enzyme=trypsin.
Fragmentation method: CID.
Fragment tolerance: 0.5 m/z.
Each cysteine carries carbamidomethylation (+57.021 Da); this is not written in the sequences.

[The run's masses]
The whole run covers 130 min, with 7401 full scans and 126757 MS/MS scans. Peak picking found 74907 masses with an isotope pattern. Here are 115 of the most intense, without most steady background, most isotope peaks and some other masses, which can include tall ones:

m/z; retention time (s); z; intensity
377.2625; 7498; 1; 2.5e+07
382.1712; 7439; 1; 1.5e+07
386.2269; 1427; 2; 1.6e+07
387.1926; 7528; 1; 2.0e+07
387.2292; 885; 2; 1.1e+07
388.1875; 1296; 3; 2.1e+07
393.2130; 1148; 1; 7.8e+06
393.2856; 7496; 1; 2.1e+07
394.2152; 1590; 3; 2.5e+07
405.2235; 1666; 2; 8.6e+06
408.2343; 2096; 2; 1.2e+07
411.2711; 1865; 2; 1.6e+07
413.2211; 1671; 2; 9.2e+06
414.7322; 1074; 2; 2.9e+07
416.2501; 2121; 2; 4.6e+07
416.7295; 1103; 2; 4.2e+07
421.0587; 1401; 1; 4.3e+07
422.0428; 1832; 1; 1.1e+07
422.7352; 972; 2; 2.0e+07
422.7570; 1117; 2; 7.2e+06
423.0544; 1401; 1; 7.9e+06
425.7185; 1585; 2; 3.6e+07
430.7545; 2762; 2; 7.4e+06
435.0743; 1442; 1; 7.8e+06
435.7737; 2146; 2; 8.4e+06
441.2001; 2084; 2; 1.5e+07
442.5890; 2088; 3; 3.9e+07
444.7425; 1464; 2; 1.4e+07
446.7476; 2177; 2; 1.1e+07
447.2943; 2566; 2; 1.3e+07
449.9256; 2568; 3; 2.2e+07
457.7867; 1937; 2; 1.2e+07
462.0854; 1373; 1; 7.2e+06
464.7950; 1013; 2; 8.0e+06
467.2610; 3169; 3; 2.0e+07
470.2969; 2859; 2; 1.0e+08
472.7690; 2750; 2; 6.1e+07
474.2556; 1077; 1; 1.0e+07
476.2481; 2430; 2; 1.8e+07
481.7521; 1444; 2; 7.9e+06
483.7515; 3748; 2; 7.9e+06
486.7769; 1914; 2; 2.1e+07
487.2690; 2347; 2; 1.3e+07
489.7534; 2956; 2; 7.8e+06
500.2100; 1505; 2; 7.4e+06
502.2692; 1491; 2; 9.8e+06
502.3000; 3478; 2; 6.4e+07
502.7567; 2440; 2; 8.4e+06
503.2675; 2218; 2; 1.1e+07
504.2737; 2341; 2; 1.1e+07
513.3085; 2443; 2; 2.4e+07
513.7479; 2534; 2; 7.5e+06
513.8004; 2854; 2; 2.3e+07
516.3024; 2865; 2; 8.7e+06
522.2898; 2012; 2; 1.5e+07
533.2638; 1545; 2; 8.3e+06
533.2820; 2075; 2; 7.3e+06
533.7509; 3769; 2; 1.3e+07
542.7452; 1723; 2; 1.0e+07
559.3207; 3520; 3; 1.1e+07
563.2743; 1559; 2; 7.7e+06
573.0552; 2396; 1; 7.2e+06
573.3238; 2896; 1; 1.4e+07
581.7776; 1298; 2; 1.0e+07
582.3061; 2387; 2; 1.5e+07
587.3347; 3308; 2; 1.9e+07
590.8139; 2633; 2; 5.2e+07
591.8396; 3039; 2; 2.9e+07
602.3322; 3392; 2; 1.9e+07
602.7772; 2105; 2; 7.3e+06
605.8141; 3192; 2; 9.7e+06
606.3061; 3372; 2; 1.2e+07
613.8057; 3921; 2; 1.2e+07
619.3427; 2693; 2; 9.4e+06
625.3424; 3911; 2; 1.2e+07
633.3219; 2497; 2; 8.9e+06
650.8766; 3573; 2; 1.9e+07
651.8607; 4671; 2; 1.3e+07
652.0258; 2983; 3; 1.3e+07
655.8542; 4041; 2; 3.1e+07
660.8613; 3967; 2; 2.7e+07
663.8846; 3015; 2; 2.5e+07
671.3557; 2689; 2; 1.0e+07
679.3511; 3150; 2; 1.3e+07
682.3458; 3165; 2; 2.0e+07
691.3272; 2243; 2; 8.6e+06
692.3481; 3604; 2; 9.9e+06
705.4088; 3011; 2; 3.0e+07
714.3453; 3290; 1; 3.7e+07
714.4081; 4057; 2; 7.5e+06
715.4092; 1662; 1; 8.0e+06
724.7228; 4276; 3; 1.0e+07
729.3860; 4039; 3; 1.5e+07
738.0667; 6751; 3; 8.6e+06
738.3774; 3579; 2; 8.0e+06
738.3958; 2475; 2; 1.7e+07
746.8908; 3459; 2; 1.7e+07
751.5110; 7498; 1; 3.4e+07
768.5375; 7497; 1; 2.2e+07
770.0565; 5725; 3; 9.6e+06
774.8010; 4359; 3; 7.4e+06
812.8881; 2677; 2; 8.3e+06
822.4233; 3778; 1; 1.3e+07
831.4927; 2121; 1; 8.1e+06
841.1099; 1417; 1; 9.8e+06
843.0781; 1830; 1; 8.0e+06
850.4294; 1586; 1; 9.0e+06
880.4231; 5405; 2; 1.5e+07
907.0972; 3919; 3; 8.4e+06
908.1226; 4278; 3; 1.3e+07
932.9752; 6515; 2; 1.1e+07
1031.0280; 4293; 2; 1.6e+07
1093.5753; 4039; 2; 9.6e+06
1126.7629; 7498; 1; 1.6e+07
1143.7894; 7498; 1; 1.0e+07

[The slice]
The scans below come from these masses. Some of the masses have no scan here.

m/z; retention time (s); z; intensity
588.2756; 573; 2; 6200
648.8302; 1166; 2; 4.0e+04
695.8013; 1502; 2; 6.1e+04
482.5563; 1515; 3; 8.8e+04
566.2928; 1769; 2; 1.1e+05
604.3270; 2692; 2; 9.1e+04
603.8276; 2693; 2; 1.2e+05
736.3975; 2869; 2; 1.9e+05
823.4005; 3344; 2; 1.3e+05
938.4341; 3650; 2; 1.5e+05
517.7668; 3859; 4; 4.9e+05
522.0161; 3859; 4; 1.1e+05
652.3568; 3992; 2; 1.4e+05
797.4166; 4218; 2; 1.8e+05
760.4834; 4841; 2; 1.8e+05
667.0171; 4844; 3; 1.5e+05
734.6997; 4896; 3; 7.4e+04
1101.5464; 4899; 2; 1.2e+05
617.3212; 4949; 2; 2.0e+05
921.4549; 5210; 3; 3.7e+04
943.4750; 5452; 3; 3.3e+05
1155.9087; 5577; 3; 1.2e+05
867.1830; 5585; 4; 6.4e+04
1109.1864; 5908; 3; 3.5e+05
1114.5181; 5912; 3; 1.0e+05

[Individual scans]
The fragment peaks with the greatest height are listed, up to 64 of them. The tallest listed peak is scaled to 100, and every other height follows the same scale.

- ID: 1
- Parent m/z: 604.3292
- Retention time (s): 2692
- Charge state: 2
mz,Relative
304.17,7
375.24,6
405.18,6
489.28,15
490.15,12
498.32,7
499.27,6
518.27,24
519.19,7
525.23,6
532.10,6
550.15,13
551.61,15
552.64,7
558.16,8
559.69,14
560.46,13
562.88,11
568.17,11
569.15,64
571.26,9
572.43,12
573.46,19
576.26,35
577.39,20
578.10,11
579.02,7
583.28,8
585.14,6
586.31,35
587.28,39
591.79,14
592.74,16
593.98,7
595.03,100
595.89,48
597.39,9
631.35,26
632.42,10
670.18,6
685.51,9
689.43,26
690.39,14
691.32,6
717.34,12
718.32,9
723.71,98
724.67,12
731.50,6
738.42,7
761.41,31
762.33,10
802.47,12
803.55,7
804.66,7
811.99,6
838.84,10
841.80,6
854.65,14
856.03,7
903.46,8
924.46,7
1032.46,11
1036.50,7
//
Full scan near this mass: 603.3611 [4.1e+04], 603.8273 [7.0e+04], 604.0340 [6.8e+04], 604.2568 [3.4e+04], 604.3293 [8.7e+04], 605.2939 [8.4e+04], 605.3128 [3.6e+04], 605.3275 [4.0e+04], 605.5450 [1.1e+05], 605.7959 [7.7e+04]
Rank 1: AVAYLLSNAER picked at isotope +1
Confidence: secure, 99%
Also possible: -
Fragment annotation:
| m/z | ion |
|---|---|
| 304.17 | y2 |
| 375.24 | y3 |
| 405.18 | b4 |
| 489.28 | y4 |
| 518.27 | b5 |
| 519.19 | b5 isotope |
| 576.26 | y5 |
| 595.03 | p-H2O++ |
| 631.35 | b6 |
| 632.42 | b6 isotope |
| 689.43 | y6 |
| 690.39 | y6 isotope |
| 802.47 | y7 |
| 803.55 | y7 isotope |
| 903.46 | b9 |
| 1032.46 | b10 |
| 1036.50 | y9 |

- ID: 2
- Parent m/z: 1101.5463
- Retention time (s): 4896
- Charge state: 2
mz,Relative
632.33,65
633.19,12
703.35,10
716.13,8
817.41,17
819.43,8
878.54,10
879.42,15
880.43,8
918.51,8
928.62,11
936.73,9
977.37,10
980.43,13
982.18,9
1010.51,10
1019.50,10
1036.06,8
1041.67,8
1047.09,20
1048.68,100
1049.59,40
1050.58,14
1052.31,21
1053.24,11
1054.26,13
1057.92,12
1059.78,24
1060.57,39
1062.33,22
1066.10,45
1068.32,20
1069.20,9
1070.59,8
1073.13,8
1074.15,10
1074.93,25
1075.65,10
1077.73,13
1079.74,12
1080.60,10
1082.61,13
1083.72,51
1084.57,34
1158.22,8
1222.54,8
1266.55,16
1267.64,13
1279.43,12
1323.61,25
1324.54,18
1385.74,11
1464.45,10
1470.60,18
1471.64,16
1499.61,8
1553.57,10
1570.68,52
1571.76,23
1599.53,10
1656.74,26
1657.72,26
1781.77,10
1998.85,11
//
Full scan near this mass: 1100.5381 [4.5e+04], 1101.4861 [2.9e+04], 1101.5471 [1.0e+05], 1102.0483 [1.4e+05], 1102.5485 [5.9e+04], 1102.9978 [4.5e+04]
Rank 1: SLFVVGEFGGNDYNAPLFAGK
Confidence: secure, 99%
Also possible: -
Fragment annotation:
| m/z | ion |
|---|---|
| 632.33 | y6 |
| 633.19 | y6 isotope |
| 703.35 | y7 |
| 817.41 | y8 |
| 878.54 | y17++ |
| 879.42 | b8 |
| 880.43 | b8 isotope |
| 918.51 | b9-H2O |
| 980.43 | y9 |
| 1057.92 | y20++ |
| 1222.54 | b12 |
| 1266.55 | y12 |
| 1267.64 | y12 isotope |
| 1323.61 | y13 |
| 1324.54 | y13 isotope |
| 1385.74 | b13 |
| 1470.60 | y14 |
| 1471.64 | y14 isotope |
| 1499.61 | b14 |
| 1553.57 | b15-NH3 |
| 1570.68 | b15 |
| 1571.76 | b15 isotope |
| 1656.74 | y16 |
| 1657.72 | y16 isotope |
| 1998.85 | b19 |

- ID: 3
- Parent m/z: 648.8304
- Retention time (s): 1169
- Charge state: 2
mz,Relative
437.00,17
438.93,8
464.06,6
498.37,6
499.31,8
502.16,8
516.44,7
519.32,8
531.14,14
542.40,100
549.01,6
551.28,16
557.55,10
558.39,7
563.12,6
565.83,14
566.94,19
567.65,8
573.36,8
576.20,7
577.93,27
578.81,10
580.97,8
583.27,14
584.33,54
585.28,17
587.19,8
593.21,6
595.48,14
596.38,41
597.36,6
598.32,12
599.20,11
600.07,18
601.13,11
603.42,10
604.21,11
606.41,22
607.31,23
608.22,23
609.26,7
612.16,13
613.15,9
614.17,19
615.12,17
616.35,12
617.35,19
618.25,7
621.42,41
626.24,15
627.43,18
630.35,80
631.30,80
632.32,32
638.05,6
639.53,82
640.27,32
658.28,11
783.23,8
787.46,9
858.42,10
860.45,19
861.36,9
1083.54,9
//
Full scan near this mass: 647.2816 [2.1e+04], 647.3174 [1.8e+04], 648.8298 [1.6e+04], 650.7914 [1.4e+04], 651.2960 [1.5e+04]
Rank 1: AAAPGAAEGATGQPK
Confidence: secure, 98%
Also possible: -
Fragment annotation:
| m/z | ion |
|---|---|
| 542.40 | y12++ |
| 577.93 | y13++ |
| 583.27 | y6-H2O |
| 584.33 | y6-NH3 |
| 585.28 | y6-NH3 isotope |
| 658.28 | y7 |
| 787.46 | y8 |
| 858.42 | y9 |
| 1083.54 | y12 |

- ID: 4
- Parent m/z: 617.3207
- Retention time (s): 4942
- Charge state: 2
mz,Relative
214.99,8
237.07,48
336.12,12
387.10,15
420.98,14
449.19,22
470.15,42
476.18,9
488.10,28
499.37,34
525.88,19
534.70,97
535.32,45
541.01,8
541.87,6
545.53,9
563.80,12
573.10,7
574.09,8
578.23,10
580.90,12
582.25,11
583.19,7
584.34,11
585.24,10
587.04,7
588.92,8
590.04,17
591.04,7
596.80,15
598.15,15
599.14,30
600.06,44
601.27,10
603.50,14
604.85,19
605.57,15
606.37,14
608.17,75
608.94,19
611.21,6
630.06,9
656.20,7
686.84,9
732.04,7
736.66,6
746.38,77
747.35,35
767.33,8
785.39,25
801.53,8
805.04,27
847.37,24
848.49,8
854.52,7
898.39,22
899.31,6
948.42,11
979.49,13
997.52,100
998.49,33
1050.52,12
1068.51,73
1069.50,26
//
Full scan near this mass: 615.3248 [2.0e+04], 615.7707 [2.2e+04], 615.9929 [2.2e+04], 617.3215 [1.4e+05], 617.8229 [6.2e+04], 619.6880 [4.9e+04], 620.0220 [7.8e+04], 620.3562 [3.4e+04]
Rank 1: DVATTPAELVAF
Confidence: secure, 99%
Also possible: -
Fragment annotation:
| m/z | ion |
|---|---|
| 214.99 | b2 |
| 237.07 | y2 |
| 336.12 | y3 |
| 387.10 | b4 |
| 449.19 | y4 |
| 470.15 | b5-H2O |
| 488.10 | b5 |
| 578.23 | y5 |
| 608.17 | p-H2O++ |
| 656.20 | b7 |
| 746.38 | y7 |
| 747.35 | y7 isotope |
| 767.33 | b8-H2O |
| 785.39 | b8 |
| 847.37 | y8 |
| 848.49 | y8 isotope |
| 898.39 | b9 |
| 899.31 | b9 isotope |
| 948.42 | y9 |
| 979.49 | b10-H2O |
| 997.52 | b10 |
| 998.49 | b10 isotope |
| 1050.52 | b11-H2O |
| 1068.51 | b11 |
| 1069.50 | b11 isotope |

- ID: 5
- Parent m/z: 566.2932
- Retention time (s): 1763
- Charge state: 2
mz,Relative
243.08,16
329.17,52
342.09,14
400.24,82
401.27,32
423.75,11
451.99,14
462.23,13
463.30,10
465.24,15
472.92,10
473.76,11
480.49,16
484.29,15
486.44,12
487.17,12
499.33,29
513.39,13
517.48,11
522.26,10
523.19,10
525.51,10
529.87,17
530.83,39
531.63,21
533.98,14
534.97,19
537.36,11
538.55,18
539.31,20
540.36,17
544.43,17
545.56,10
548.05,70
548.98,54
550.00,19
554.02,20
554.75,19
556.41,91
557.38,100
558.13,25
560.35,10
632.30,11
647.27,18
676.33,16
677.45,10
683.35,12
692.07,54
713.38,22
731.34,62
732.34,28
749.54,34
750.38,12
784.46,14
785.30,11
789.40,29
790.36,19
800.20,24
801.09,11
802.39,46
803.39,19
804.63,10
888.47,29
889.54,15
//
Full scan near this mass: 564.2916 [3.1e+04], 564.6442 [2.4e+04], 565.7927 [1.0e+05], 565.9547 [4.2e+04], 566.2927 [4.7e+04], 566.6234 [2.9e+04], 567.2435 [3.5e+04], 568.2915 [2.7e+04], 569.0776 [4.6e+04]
Rank 1: SAESSLGVAPGR picked at isotope +1
Confidence: secure, 99%
Also possible: -
Fragment annotation:
| m/z | ion |
|---|---|
| 329.17 | y3 |
| 400.24 | y4 |
| 401.27 | y4 isotope |
| 462.23 | b5 |
| 499.33 | y5 |
| 522.26 | y11++ |
| 539.31 | y6-NH3 |
| 556.41 | y6 |
| 632.30 | b7 |
| 713.38 | b8-H2O |
| 731.34 | b8 |
| 732.34 | b8 isotope |
| 802.39 | b9 |
| 803.39 | b9 isotope |

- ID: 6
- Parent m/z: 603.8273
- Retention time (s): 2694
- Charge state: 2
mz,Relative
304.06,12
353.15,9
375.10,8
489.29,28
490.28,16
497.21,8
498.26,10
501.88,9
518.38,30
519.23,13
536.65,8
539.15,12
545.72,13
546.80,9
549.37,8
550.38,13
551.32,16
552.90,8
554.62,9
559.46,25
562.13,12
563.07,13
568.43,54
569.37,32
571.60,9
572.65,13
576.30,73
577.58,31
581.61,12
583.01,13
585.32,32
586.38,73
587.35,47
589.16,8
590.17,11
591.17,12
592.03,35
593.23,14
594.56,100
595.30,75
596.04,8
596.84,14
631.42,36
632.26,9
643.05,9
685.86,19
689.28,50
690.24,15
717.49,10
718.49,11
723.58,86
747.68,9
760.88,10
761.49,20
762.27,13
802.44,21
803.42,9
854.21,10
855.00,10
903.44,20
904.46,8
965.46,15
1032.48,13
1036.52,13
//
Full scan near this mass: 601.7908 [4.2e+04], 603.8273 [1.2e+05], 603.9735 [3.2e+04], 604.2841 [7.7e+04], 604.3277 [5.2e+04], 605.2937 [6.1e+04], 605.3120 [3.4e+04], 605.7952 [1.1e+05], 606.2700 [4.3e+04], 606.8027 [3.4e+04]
Rank 1: AVAYLLSNAER
Confidence: secure, 99%
Also possible: -
Fragment annotation:
| m/z | ion |
|---|---|
| 304.06 | y2 |
| 375.10 | y3 |
| 489.29 | y4 |
| 518.38 | b5 |
| 519.23 | b5 isotope |
| 568.43 | y10++ |
| 576.30 | y5 |
| 594.56 | p-H2O++ |
| 631.42 | b6 |
| 632.26 | b6 isotope |
| 689.28 | y6 |
| 690.24 | y6 isotope |
| 718.49 | b7 |
| 802.44 | y7 |
| 803.42 | y7 isotope |
| 903.44 | b9 |
| 904.46 | b9 isotope |
| 965.46 | y8 |
| 1032.48 | b10 |
| 1036.52 | y9 |

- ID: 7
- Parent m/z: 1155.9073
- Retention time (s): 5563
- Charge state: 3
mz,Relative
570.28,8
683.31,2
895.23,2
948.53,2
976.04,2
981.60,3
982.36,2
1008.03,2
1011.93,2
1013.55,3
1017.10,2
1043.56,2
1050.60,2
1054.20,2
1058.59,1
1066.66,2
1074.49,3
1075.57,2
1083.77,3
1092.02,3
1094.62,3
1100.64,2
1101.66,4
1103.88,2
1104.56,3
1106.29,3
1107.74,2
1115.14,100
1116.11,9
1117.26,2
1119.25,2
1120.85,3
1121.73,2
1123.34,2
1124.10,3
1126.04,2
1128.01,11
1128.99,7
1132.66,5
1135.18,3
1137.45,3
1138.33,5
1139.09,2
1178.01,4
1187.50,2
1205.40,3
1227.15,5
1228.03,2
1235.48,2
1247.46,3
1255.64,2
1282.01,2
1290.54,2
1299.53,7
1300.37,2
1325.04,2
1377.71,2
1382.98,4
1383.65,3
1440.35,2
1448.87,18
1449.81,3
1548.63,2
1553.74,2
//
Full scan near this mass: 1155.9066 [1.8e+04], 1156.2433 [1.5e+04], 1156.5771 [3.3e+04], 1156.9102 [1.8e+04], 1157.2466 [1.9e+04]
Rank 1: [Acetyl]-ADDHYSSSAASAPSPAAAAAAEAAAVVGSSVIPIVNK
Confidence: probable, 90%
Also possible: -
Fragment annotation:
| m/z | ion |
|---|---|
| 570.28 | y5 |
| 1013.55 | y10 |
| 1094.62 | y11-H2O |
| 1128.01 | b25++ |
| 1187.50 | b12-H2O |
| 1205.40 | b12 |
| 1227.15 | b27++ |
| 1255.64 | b28++ |
| 1448.87 | b32++ |

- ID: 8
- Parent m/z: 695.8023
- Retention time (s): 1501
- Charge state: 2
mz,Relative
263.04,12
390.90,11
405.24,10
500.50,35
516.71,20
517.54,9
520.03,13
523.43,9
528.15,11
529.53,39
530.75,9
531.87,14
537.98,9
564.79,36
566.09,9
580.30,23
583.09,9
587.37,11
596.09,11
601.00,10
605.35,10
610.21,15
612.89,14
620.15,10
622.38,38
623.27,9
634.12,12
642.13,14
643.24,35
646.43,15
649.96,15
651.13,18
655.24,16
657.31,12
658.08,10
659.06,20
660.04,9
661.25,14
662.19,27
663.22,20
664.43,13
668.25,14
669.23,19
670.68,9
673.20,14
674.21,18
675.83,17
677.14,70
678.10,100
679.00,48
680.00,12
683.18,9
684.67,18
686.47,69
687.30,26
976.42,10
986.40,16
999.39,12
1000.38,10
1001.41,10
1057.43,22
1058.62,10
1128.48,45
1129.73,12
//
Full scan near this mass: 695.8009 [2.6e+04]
Rank 1: KAAADAEEEAAADE
Confidence: secure, 99%
Also possible: -
Fragment annotation:
| m/z | ion |
|---|---|
| 263.04 | y2 |
| 405.24 | y4 |
| 528.15 | b6 |
| 529.53 | b11++ |
| 564.79 | b12++ |
| 605.35 | y6 |
| 622.38 | b13++ |
| 657.31 | b7 |
| 686.47 | p-H2O++ |
| 986.40 | b10 |
| 1057.43 | b11 |
| 1058.62 | b11 isotope |
| 1128.48 | b12 |

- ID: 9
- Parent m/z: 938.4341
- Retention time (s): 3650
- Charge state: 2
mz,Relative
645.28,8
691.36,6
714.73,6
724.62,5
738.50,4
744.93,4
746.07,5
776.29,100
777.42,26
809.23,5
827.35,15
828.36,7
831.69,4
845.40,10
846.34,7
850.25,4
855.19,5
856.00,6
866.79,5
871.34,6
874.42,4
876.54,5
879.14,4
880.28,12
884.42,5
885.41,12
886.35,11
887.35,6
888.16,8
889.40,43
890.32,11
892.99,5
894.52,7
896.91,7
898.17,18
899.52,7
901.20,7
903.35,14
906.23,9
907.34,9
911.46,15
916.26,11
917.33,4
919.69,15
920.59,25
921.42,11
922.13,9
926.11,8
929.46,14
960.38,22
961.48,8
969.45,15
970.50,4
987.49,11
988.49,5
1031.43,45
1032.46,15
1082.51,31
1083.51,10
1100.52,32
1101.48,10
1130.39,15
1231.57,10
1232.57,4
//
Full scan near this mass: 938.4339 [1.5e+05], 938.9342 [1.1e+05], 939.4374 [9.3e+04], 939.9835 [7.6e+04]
Rank 1: ETDADITVAALPMDEER
Confidence: probable, 90%
Also possible: -
Fragment annotation:
| m/z | ion |
|---|---|
| 645.28 | b6 |
| 776.29 | y6 |
| 777.42 | y6 isotope |
| 827.35 | b8-H2O |
| 828.36 | b8-H2O isotope |
| 845.40 | b8 |
| 871.34 | y7-H2O |
| 889.40 | y7 |
| 890.32 | y7 isotope |
| 916.26 | b9 |
| 917.33 | b9 isotope |
| 929.46 | p-H2O++ |
| 960.38 | y8 |
| 961.48 | y8 isotope |
| 969.45 | b10-H2O |
| 970.50 | b10-H2O isotope |
| 987.49 | b10 |
| 988.49 | b10 isotope |
| 1031.43 | y9 |
| 1032.46 | y9 isotope |
| 1082.51 | b11-H2O |
| 1083.51 | b11-H2O isotope |
| 1100.52 | b11 |
| 1101.48 | b11 isotope |
| 1130.39 | y10 |
| 1231.57 | y11 |
| 1232.57 | y11 isotope |

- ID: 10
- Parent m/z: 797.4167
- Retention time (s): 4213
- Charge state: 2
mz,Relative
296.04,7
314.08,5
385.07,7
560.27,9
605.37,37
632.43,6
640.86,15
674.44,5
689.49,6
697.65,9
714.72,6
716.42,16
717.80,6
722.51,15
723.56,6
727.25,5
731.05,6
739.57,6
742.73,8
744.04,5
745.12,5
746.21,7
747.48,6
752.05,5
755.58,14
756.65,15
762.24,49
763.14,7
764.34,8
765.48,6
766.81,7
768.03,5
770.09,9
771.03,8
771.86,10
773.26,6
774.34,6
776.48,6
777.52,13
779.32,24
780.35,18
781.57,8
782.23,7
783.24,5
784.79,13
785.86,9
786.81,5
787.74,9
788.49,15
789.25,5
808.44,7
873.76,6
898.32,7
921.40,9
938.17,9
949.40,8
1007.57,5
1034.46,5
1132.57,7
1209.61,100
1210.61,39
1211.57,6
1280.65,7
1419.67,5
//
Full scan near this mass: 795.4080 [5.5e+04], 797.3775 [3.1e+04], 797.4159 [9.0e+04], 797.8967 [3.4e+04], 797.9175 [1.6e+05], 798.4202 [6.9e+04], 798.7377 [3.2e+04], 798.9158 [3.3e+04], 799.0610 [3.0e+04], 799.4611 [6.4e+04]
Rank 1: EALAPYFELTNAVR
Confidence: secure, 99%
Also possible: -
Fragment annotation:
| m/z | ion |
|---|---|
| 296.04 | b3-H2O |
| 314.08 | b3 |
| 385.07 | b4 |
| 560.27 | y5 |
| 605.37 | y10++ |
| 640.86 | y11++ |
| 697.65 | y12++ |
| 764.34 | a7 |
| 774.34 | b7-H2O |
| 788.49 | p-H2O++ |
| 921.40 | b8 |
| 949.40 | y8 |
| 1034.46 | b9 |
| 1209.61 | y10 |
| 1210.61 | y10 isotope |
| 1280.65 | y11 |
| 1419.67 | b13 |

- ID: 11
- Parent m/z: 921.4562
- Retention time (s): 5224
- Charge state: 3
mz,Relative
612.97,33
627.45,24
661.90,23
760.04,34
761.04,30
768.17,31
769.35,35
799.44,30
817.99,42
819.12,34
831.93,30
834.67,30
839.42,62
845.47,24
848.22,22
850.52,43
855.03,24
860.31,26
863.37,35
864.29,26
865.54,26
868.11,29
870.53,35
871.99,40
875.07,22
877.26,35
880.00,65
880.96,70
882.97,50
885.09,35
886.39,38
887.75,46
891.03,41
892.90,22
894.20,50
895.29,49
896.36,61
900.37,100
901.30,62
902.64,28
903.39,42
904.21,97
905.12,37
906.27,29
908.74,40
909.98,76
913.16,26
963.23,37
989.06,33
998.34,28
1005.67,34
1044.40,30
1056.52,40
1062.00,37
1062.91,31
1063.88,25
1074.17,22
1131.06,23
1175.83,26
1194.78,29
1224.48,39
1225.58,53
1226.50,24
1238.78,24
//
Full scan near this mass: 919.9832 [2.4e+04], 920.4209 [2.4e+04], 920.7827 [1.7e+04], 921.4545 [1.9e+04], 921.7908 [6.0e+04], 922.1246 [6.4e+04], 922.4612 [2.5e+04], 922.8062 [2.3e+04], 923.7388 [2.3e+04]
Rank 1: FTLSSTMGPGFPVTIPSLSAAADDYSK picked at isotope +2
Confidence: uncertain, 45%
Also possible: none of these (uncertain, 55%)
Fragment annotation:
| m/z | ion |
|---|---|
| 627.45 | y5 |
| 661.90 | b13++ |
| 769.35 | y7 or y15++ |
| 1224.48 | y12 |

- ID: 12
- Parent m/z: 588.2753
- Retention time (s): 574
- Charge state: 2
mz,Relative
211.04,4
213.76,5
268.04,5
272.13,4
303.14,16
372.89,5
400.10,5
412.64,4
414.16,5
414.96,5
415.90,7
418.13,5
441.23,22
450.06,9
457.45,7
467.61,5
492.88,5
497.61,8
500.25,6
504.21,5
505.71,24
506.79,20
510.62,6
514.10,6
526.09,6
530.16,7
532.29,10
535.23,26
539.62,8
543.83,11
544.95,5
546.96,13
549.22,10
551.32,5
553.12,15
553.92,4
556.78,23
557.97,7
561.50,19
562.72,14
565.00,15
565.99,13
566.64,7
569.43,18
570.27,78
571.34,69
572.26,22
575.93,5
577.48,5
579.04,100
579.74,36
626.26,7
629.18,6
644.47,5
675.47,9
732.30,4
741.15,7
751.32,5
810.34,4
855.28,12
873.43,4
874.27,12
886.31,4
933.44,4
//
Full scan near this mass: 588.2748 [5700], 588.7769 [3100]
Rank 1: EFHSAADDKR
Confidence: uncertain, 55%
Also possible: none of these (uncertain, 45%)
Fragment annotation:
| m/z | ion |
|---|---|
| 303.14 | y2 |
| 414.16 | b3 |
| 418.13 | y3 |
| 579.04 | p-H2O++ |
| 675.47 | y6 |
| 855.28 | b8-H2O |
| 873.43 | b8 |

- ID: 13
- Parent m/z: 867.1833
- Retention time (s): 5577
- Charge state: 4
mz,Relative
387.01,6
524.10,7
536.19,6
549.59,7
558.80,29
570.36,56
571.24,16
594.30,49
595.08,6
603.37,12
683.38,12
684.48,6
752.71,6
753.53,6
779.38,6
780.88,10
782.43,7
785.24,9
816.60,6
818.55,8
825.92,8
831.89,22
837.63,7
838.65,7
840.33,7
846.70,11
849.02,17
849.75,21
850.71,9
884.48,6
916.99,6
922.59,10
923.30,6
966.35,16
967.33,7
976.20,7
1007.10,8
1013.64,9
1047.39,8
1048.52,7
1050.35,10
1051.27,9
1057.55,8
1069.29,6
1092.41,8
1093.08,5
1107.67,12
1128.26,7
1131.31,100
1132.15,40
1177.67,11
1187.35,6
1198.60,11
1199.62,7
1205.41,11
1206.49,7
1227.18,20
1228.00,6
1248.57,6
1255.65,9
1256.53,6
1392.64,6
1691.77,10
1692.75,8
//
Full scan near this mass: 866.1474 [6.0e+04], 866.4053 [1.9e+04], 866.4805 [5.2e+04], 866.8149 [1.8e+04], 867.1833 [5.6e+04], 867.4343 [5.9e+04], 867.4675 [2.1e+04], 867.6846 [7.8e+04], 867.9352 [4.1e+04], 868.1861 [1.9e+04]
The same neutral mass as scan 7, at another charge and at about the same time. The peaks in common include that scan's b12, b25++, b27++, b28++, y5 and y10.
Rank 1: [Acetyl]-ADDHYSSSAASAPSPAAAAAAEAAAVVGSSVIPIVNK
Confidence: probable, 90%
Also possible: -
Fragment annotation:
| m/z | ion |
|---|---|
| 524.10 | b10++ |
| 570.36 | y5 |
| 571.24 | y5 isotope |
| 594.30 | b12-H2O++ |
| 603.37 | b12++ |
| 683.38 | y6 |
| 684.48 | y6 isotope |
| 779.38 | b16++ |
| 782.43 | y7 |
| 976.20 | b9 |
| 1013.64 | y10 |
| 1047.39 | b10 |
| 1092.41 | b24++ |
| 1128.26 | b25++ |
| 1131.31 | y25++ |
| 1177.67 | b26++ |
| 1187.35 | b12-H2O |
| 1205.41 | b12 |
| 1206.49 | b12 isotope |
| 1227.18 | b27++ |
| 1255.65 | b28++ |

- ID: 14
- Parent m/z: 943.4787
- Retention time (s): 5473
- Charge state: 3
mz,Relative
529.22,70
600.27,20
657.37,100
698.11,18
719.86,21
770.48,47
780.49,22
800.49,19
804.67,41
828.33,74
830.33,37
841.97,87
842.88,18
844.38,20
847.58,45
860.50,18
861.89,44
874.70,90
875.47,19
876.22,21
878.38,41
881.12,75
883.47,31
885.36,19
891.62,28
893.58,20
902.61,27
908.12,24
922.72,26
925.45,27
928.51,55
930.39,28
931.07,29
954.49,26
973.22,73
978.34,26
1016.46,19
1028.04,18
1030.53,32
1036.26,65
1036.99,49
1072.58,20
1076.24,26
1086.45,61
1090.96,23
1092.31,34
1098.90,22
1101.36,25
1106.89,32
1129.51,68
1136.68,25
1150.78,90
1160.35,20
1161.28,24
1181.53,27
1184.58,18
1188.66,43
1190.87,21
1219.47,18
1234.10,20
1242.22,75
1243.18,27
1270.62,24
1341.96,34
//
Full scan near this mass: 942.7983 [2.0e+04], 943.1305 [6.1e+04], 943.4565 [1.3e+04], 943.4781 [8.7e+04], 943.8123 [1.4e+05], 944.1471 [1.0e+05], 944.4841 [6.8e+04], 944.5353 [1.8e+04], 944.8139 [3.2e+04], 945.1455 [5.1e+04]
Rank 1: LQDAGYIIVGNIGDQWSDILGAPEGAR
Confidence: probable, 90%
Also possible: -
Fragment annotation:
| m/z | ion |
|---|---|
| 529.22 | y5 |
| 600.27 | y6 |
| 657.37 | y7 |
| 770.48 | y8 |
| 883.47 | y9 |
| 928.51 | y18++ |
| 978.34 | y19++ |
| 1030.53 | b10 |
| 1086.45 | b20++ |
| 1090.96 | y21++ |
| 1150.78 | b22++ |

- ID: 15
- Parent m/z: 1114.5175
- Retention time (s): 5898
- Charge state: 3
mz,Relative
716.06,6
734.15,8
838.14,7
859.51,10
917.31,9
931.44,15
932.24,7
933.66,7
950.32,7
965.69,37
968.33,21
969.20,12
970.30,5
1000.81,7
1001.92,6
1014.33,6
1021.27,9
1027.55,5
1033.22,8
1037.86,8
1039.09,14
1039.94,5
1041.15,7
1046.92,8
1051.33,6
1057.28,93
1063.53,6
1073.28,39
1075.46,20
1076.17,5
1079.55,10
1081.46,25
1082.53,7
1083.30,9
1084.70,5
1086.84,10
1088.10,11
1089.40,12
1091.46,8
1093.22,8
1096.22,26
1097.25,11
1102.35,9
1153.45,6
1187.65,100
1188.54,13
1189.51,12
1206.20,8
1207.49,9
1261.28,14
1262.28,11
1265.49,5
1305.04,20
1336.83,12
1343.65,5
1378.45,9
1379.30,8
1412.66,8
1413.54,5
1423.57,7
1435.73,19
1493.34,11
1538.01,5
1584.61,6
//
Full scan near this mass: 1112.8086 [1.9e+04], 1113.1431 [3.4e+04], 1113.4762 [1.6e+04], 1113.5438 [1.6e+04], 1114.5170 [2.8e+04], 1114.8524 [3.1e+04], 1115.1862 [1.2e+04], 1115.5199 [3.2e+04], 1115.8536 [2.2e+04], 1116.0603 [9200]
Rank 1: GDPSDDFSFPSLFPDAM[Oxidation]RPVTDPVANLFDR
Confidence: probable, 90%
Also possible: -
Fragment annotation:
| m/z | ion |
|---|---|
| 734.15 | b7 |
| 859.51 | y15++ |
| 917.31 | y16++ |
| 931.44 | y8 |
| 950.32 | b9-H2O |
| 965.69 | y17++ |
| 968.33 | b9 |
| 969.20 | b9 isotope |
| 1039.09 | y18++ |
| 1057.28 | y28+++ |
| 1187.65 | y21++ |
| 1206.20 | b22++ |
| 1261.28 | y22++ |
| 1265.49 | b12 |
| 1305.04 | y23++ |
| 1343.65 | y12 |
| 1378.45 | y24++ |
| 1412.66 | b13 |
| 1413.54 | b13 isotope |
| 1435.73 | y25++ |
| 1493.34 | y26++ |

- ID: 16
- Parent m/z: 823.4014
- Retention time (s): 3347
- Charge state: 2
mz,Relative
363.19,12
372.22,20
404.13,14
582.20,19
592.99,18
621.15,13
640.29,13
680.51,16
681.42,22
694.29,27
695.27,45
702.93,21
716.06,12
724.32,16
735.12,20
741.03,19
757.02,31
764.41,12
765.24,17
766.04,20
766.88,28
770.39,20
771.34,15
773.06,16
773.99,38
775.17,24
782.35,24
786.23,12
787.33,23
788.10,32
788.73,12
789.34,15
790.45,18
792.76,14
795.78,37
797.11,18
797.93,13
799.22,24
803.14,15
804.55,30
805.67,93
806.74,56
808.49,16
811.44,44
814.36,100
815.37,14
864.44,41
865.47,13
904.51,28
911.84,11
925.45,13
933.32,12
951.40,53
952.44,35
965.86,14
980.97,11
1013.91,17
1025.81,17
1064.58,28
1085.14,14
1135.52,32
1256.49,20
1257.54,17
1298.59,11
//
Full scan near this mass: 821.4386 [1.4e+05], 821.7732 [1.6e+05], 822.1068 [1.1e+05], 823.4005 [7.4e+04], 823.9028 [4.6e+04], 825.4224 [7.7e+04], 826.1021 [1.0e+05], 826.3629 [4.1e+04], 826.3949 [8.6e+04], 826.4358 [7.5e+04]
Rank 1: FAEYAISGLTETSEK
Confidence: secure, 99%
Also possible: -
Fragment annotation:
| m/z | ion |
|---|---|
| 363.19 | y3 |
| 404.13 | y7++ |
| 582.20 | b5 |
| 694.29 | y6 |
| 695.27 | b6 |
| 764.41 | b7-H2O |
| 782.35 | b7 |
| 814.36 | p-H2O++ |
| 864.44 | y8 |
| 865.47 | y8 isotope |
| 951.40 | y9 |
| 1064.58 | y10 |
| 1135.52 | y11 |
| 1298.59 | y12 |

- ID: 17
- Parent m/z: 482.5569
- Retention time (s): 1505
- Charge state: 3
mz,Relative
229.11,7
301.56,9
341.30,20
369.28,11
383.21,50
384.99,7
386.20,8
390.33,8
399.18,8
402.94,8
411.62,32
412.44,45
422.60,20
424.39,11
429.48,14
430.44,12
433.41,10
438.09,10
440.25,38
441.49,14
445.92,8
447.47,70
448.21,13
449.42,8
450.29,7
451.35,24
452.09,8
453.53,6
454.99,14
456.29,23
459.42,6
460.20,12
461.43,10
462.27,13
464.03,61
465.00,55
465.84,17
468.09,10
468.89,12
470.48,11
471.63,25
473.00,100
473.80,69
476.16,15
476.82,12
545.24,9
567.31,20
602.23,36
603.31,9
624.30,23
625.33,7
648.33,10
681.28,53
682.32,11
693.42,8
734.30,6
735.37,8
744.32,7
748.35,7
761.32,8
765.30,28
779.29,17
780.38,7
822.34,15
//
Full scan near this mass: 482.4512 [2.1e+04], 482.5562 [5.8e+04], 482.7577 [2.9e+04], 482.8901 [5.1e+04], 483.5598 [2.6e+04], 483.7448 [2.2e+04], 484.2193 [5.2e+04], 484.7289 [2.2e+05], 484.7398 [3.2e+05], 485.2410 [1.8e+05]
Rank 1: HAPAPAGYGGGDYGR
Confidence: secure, 99%
Also possible: -
Fragment annotation:
| m/z | ion |
|---|---|
| 301.56 | b7++ |
| 341.30 | y7++ |
| 383.21 | b8++ |
| 411.62 | b9++ |
| 422.60 | y8++ |
| 440.25 | b10++ |
| 451.35 | y9++ |
| 468.89 | b11++ |
| 476.82 | p-H2O+++ |
| 545.24 | b6 |
| 567.31 | y5 |
| 602.23 | b7 |
| 603.31 | b7 isotope |
| 624.30 | y6 |
| 625.33 | y6 isotope |
| 681.28 | y7 |
| 682.32 | y7 isotope |
| 765.30 | b8 |
| 822.34 | b9 |

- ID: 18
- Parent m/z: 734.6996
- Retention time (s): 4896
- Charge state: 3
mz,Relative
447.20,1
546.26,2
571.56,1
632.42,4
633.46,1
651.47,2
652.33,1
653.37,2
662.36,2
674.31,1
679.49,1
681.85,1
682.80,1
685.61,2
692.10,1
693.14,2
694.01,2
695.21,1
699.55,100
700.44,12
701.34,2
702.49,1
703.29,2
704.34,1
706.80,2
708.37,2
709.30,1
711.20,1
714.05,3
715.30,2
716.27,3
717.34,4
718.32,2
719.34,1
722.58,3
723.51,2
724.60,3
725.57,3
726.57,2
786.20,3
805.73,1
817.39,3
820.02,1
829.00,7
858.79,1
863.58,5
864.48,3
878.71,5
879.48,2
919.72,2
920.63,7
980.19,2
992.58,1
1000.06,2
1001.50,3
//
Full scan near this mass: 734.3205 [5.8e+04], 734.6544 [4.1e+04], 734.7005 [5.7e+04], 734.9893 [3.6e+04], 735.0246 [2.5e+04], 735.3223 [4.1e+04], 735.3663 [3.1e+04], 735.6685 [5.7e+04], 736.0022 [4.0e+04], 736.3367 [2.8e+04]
The same neutral mass as scan 2, at another charge and at about the same time. Recurring here: that scan's y6, y8 and y17++.
Rank 1: SLFVVGEFGGNDYNAPLFAGK
Confidence: probable, 90%
Also possible: -
Fragment annotation:
| m/z | ion |
|---|---|
| 632.42 | y6 |
| 633.46 | y6 isotope |
| 817.39 | y8 |
| 829.00 | y16++ |
| 878.71 | y17++ |
| 1001.50 | y19++ |

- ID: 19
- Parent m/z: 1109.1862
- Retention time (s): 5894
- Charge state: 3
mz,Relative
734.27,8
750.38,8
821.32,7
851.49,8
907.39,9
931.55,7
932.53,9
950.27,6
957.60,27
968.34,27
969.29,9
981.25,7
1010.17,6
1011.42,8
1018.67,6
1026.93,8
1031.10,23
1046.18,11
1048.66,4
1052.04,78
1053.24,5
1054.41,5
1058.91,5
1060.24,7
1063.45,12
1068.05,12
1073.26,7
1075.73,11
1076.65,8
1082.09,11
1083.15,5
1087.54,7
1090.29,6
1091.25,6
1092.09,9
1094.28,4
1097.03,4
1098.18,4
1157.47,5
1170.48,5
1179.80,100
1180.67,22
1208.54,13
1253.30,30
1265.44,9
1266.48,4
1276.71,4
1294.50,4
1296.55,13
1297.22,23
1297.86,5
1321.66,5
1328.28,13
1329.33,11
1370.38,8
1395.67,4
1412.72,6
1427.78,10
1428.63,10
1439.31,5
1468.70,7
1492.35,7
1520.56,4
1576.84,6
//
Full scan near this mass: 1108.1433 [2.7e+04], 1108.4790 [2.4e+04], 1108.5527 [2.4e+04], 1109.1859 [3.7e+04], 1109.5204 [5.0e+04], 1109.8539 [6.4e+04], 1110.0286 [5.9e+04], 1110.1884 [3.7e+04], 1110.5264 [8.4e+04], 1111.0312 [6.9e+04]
Against scan 15, this peptide measures about 15.99 Da lighter. Recurring here: scan 15's b7, b9, b12, b13 and y8. Shifted by that mass, divided by the ion's charge: scan 15's y15++ to 851.49, y17++ to 957.60, y18++ to 1031.10, y21++ to 1179.80, y22++ to 1253.30.
Rank 1: GDPSDDFSFPSLFPDAMRPVTDPVANLFDR
Confidence: secure, 99%
Also possible: -
Fragment annotation:
| m/z | ion |
|---|---|
| 734.27 | b7 |
| 750.38 | y13++ |
| 821.32 | b8 |
| 851.49 | y15++ |
| 931.55 | y8 |
| 950.27 | b9-H2O |
| 957.60 | y17++ |
| 968.34 | b9 |
| 969.29 | b9 isotope |
| 1031.10 | y18++ |
| 1052.04 | y28+++ |
| 1087.54 | y19++ |
| 1179.80 | y21++ |
| 1253.30 | y22++ |
| 1265.44 | b12 |
| 1266.48 | b12 isotope |
| 1296.55 | y23++ or b24++ |
| 1370.38 | y24++ |
| 1412.72 | b13 |
| 1427.78 | y25++ |

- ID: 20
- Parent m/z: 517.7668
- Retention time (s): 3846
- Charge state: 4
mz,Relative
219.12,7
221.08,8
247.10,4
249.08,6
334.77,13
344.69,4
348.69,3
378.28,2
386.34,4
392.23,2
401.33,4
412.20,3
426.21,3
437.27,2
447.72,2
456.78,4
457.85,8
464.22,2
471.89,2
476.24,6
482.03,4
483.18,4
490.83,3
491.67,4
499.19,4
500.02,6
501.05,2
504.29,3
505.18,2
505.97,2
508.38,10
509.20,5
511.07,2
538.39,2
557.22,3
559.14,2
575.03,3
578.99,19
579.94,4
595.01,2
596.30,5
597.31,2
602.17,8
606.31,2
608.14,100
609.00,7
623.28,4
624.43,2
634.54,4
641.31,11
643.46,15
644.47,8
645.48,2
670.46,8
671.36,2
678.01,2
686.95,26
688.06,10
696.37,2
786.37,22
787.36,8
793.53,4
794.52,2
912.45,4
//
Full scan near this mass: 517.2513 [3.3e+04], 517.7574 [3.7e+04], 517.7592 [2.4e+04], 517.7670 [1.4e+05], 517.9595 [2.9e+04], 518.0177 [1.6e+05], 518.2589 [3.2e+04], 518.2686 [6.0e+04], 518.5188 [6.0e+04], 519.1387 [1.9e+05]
Rank 1: FVVHNVSELELLMMHNR
Confidence: secure, 99%
Also possible: -
Fragment annotation:
| m/z | ion |
|---|---|
| 219.12 | a2 |
| 247.10 | b2 |
| 426.21 | y3 |
| 456.78 | b8++ |
| 557.22 | y4 |
| 578.99 | y9++ |
| 602.17 | y15-H2O+++ |
| 608.14 | y15+++ |
| 641.31 | y16+++ |
| 643.46 | y10++ |
| 686.95 | y11++ |
| 696.37 | b6 |
| 793.53 | y13++ |
| 912.45 | b8 |

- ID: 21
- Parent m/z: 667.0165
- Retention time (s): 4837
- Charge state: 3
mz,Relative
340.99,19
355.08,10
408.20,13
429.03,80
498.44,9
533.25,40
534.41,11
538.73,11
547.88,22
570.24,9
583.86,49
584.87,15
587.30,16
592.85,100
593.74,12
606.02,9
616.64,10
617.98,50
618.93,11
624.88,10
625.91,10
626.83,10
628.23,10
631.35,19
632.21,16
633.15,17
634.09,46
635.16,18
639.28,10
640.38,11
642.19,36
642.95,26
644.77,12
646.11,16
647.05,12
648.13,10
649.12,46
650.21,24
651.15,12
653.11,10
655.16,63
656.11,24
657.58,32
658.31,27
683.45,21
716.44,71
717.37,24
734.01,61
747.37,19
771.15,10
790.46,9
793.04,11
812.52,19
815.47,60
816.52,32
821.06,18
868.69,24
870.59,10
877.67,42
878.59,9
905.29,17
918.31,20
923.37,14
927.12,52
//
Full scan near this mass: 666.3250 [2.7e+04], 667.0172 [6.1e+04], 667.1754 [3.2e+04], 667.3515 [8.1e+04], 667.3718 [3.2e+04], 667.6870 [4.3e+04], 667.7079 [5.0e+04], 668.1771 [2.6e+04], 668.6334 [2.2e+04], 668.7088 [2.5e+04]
Rank 1: ELTHLDVDNFVEEVLVK
Confidence: secure, 98%
Also possible: -
Fragment annotation:
| m/z | ion |
|---|---|
| 538.73 | y9++ |
| 587.30 | y5 |
| 592.85 | b10++ |
| 642.19 | b11++ |
| 646.11 | y11++ |
| 716.44 | y6 |
| 717.37 | y6 isotope |
| 815.47 | y7 |
| 816.52 | y7 isotope |
| 821.06 | b14++ |
| 877.67 | b15++ |
| 923.37 | b8 |
| 927.12 | b16++ |

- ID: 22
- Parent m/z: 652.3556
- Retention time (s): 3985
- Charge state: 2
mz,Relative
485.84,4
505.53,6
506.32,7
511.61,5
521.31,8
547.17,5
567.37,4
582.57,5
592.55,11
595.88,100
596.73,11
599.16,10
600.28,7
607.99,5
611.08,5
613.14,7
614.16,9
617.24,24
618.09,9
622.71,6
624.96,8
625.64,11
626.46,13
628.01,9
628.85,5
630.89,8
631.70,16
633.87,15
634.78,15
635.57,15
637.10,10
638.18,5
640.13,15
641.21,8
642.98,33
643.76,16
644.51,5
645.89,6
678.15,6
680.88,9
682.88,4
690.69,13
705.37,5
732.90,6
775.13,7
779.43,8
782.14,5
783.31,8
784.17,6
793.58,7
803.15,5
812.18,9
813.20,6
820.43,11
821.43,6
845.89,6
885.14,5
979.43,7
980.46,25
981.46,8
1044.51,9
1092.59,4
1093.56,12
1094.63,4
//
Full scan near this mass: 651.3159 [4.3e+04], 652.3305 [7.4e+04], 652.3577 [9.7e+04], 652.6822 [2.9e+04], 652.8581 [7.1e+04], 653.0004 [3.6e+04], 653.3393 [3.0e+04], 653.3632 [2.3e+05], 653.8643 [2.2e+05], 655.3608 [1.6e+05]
Rank 1: IPICDIAFNLK
Confidence: secure, 99%
Also possible: -
Fragment annotation:
| m/z | ion |
|---|---|
| 521.31 | y4 |
| 595.88 | y10++ |
| 599.16 | b5 |
| 642.98 | p-H2O++ |
| 705.37 | y6 |
| 783.31 | b7 |
| 820.43 | y7 |
| 821.43 | y7 isotope |
| 980.46 | y8 |
| 981.46 | y8 isotope |
| 1044.51 | b9 |
| 1093.56 | y9 |
| 1094.63 | y9 isotope |

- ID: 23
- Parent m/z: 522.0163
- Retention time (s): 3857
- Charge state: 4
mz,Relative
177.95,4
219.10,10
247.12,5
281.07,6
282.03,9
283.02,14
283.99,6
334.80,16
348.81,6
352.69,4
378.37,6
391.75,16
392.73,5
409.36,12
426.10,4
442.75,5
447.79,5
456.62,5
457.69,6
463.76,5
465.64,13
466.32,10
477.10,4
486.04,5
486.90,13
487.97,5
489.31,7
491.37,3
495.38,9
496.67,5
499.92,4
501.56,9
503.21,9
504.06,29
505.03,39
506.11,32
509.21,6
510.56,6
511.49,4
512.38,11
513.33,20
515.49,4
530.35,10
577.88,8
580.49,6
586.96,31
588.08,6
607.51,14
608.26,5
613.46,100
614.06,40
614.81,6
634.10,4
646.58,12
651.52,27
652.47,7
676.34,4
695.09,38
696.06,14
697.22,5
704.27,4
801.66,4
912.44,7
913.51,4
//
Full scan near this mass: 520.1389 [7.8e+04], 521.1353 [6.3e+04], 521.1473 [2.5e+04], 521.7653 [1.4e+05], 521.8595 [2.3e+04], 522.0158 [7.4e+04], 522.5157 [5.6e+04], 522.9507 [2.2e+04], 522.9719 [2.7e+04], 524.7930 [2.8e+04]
Rank 1: FVVHNVSELELLMM[Oxidation]HNR picked at isotope +1
Confidence: uncertain, 50%
Also possible: FVVHNVSELELLM[Oxidation]MHNR picked at isotope +1 (uncertain, 50%)
Same sequence; the site is what is uncertain.
Fragment annotation, taking the likeliest candidate:
| m/z | ion |
|---|---|
| 219.10 | a2 |
| 247.12 | b2 |
| 391.75 | y9+++ |
| 426.10 | y3 |
| 513.33 | b9++ |
| 530.35 | y8++ |
| 586.96 | y9++ |
| 613.46 | y15+++ |
| 646.58 | y16+++ |
| 651.52 | y10++ |
| 695.09 | y11++ |
| 704.27 | y5 |

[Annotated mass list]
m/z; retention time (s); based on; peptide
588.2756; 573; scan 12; EFHSAADDKR (uncertain)
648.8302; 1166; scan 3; AAAPGAAEGATGQPK
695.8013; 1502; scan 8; KAAADAEEEAAADE
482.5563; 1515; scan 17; HAPAPAGYGGGDYGR
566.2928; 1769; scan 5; SAESSLGVAPGR picked at isotope +1
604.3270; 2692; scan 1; AVAYLLSNAER picked at isotope +1
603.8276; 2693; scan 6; AVAYLLSNAER
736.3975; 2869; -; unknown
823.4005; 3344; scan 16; FAEYAISGLTETSEK
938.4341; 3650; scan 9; ETDADITVAALPMDEER
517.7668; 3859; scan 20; FVVHNVSELELLMMHNR
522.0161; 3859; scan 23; FVVHNVSELELLMM[Oxidation]HNR picked at isotope +1 (site uncertain)
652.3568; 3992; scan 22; IPICDIAFNLK
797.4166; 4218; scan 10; EALAPYFELTNAVR
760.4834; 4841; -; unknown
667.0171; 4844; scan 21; ELTHLDVDNFVEEVLVK
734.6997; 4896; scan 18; SLFVVGEFGGNDYNAPLFAGK
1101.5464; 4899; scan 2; SLFVVGEFGGNDYNAPLFAGK
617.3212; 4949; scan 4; DVATTPAELVAF
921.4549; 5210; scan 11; FTLSSTMGPGFPVTIPSLSAAADDYSK picked at isotope +2 (only a guess)
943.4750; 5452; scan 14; LQDAGYIIVGNIGDQWSDILGAPEGAR
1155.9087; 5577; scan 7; [Acetyl]-ADDHYSSSAASAPSPAAAAAAEAAAVVGSSVIPIVNK
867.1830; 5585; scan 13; [Acetyl]-ADDHYSSSAASAPSPAAAAAAEAAAVVGSSVIPIVNK
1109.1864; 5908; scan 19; GDPSDDFSFPSLFPDAMRPVTDPVANLFDR
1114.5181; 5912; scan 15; GDPSDDFSFPSLFPDAM[Oxidation]RPVTDPVANLFDR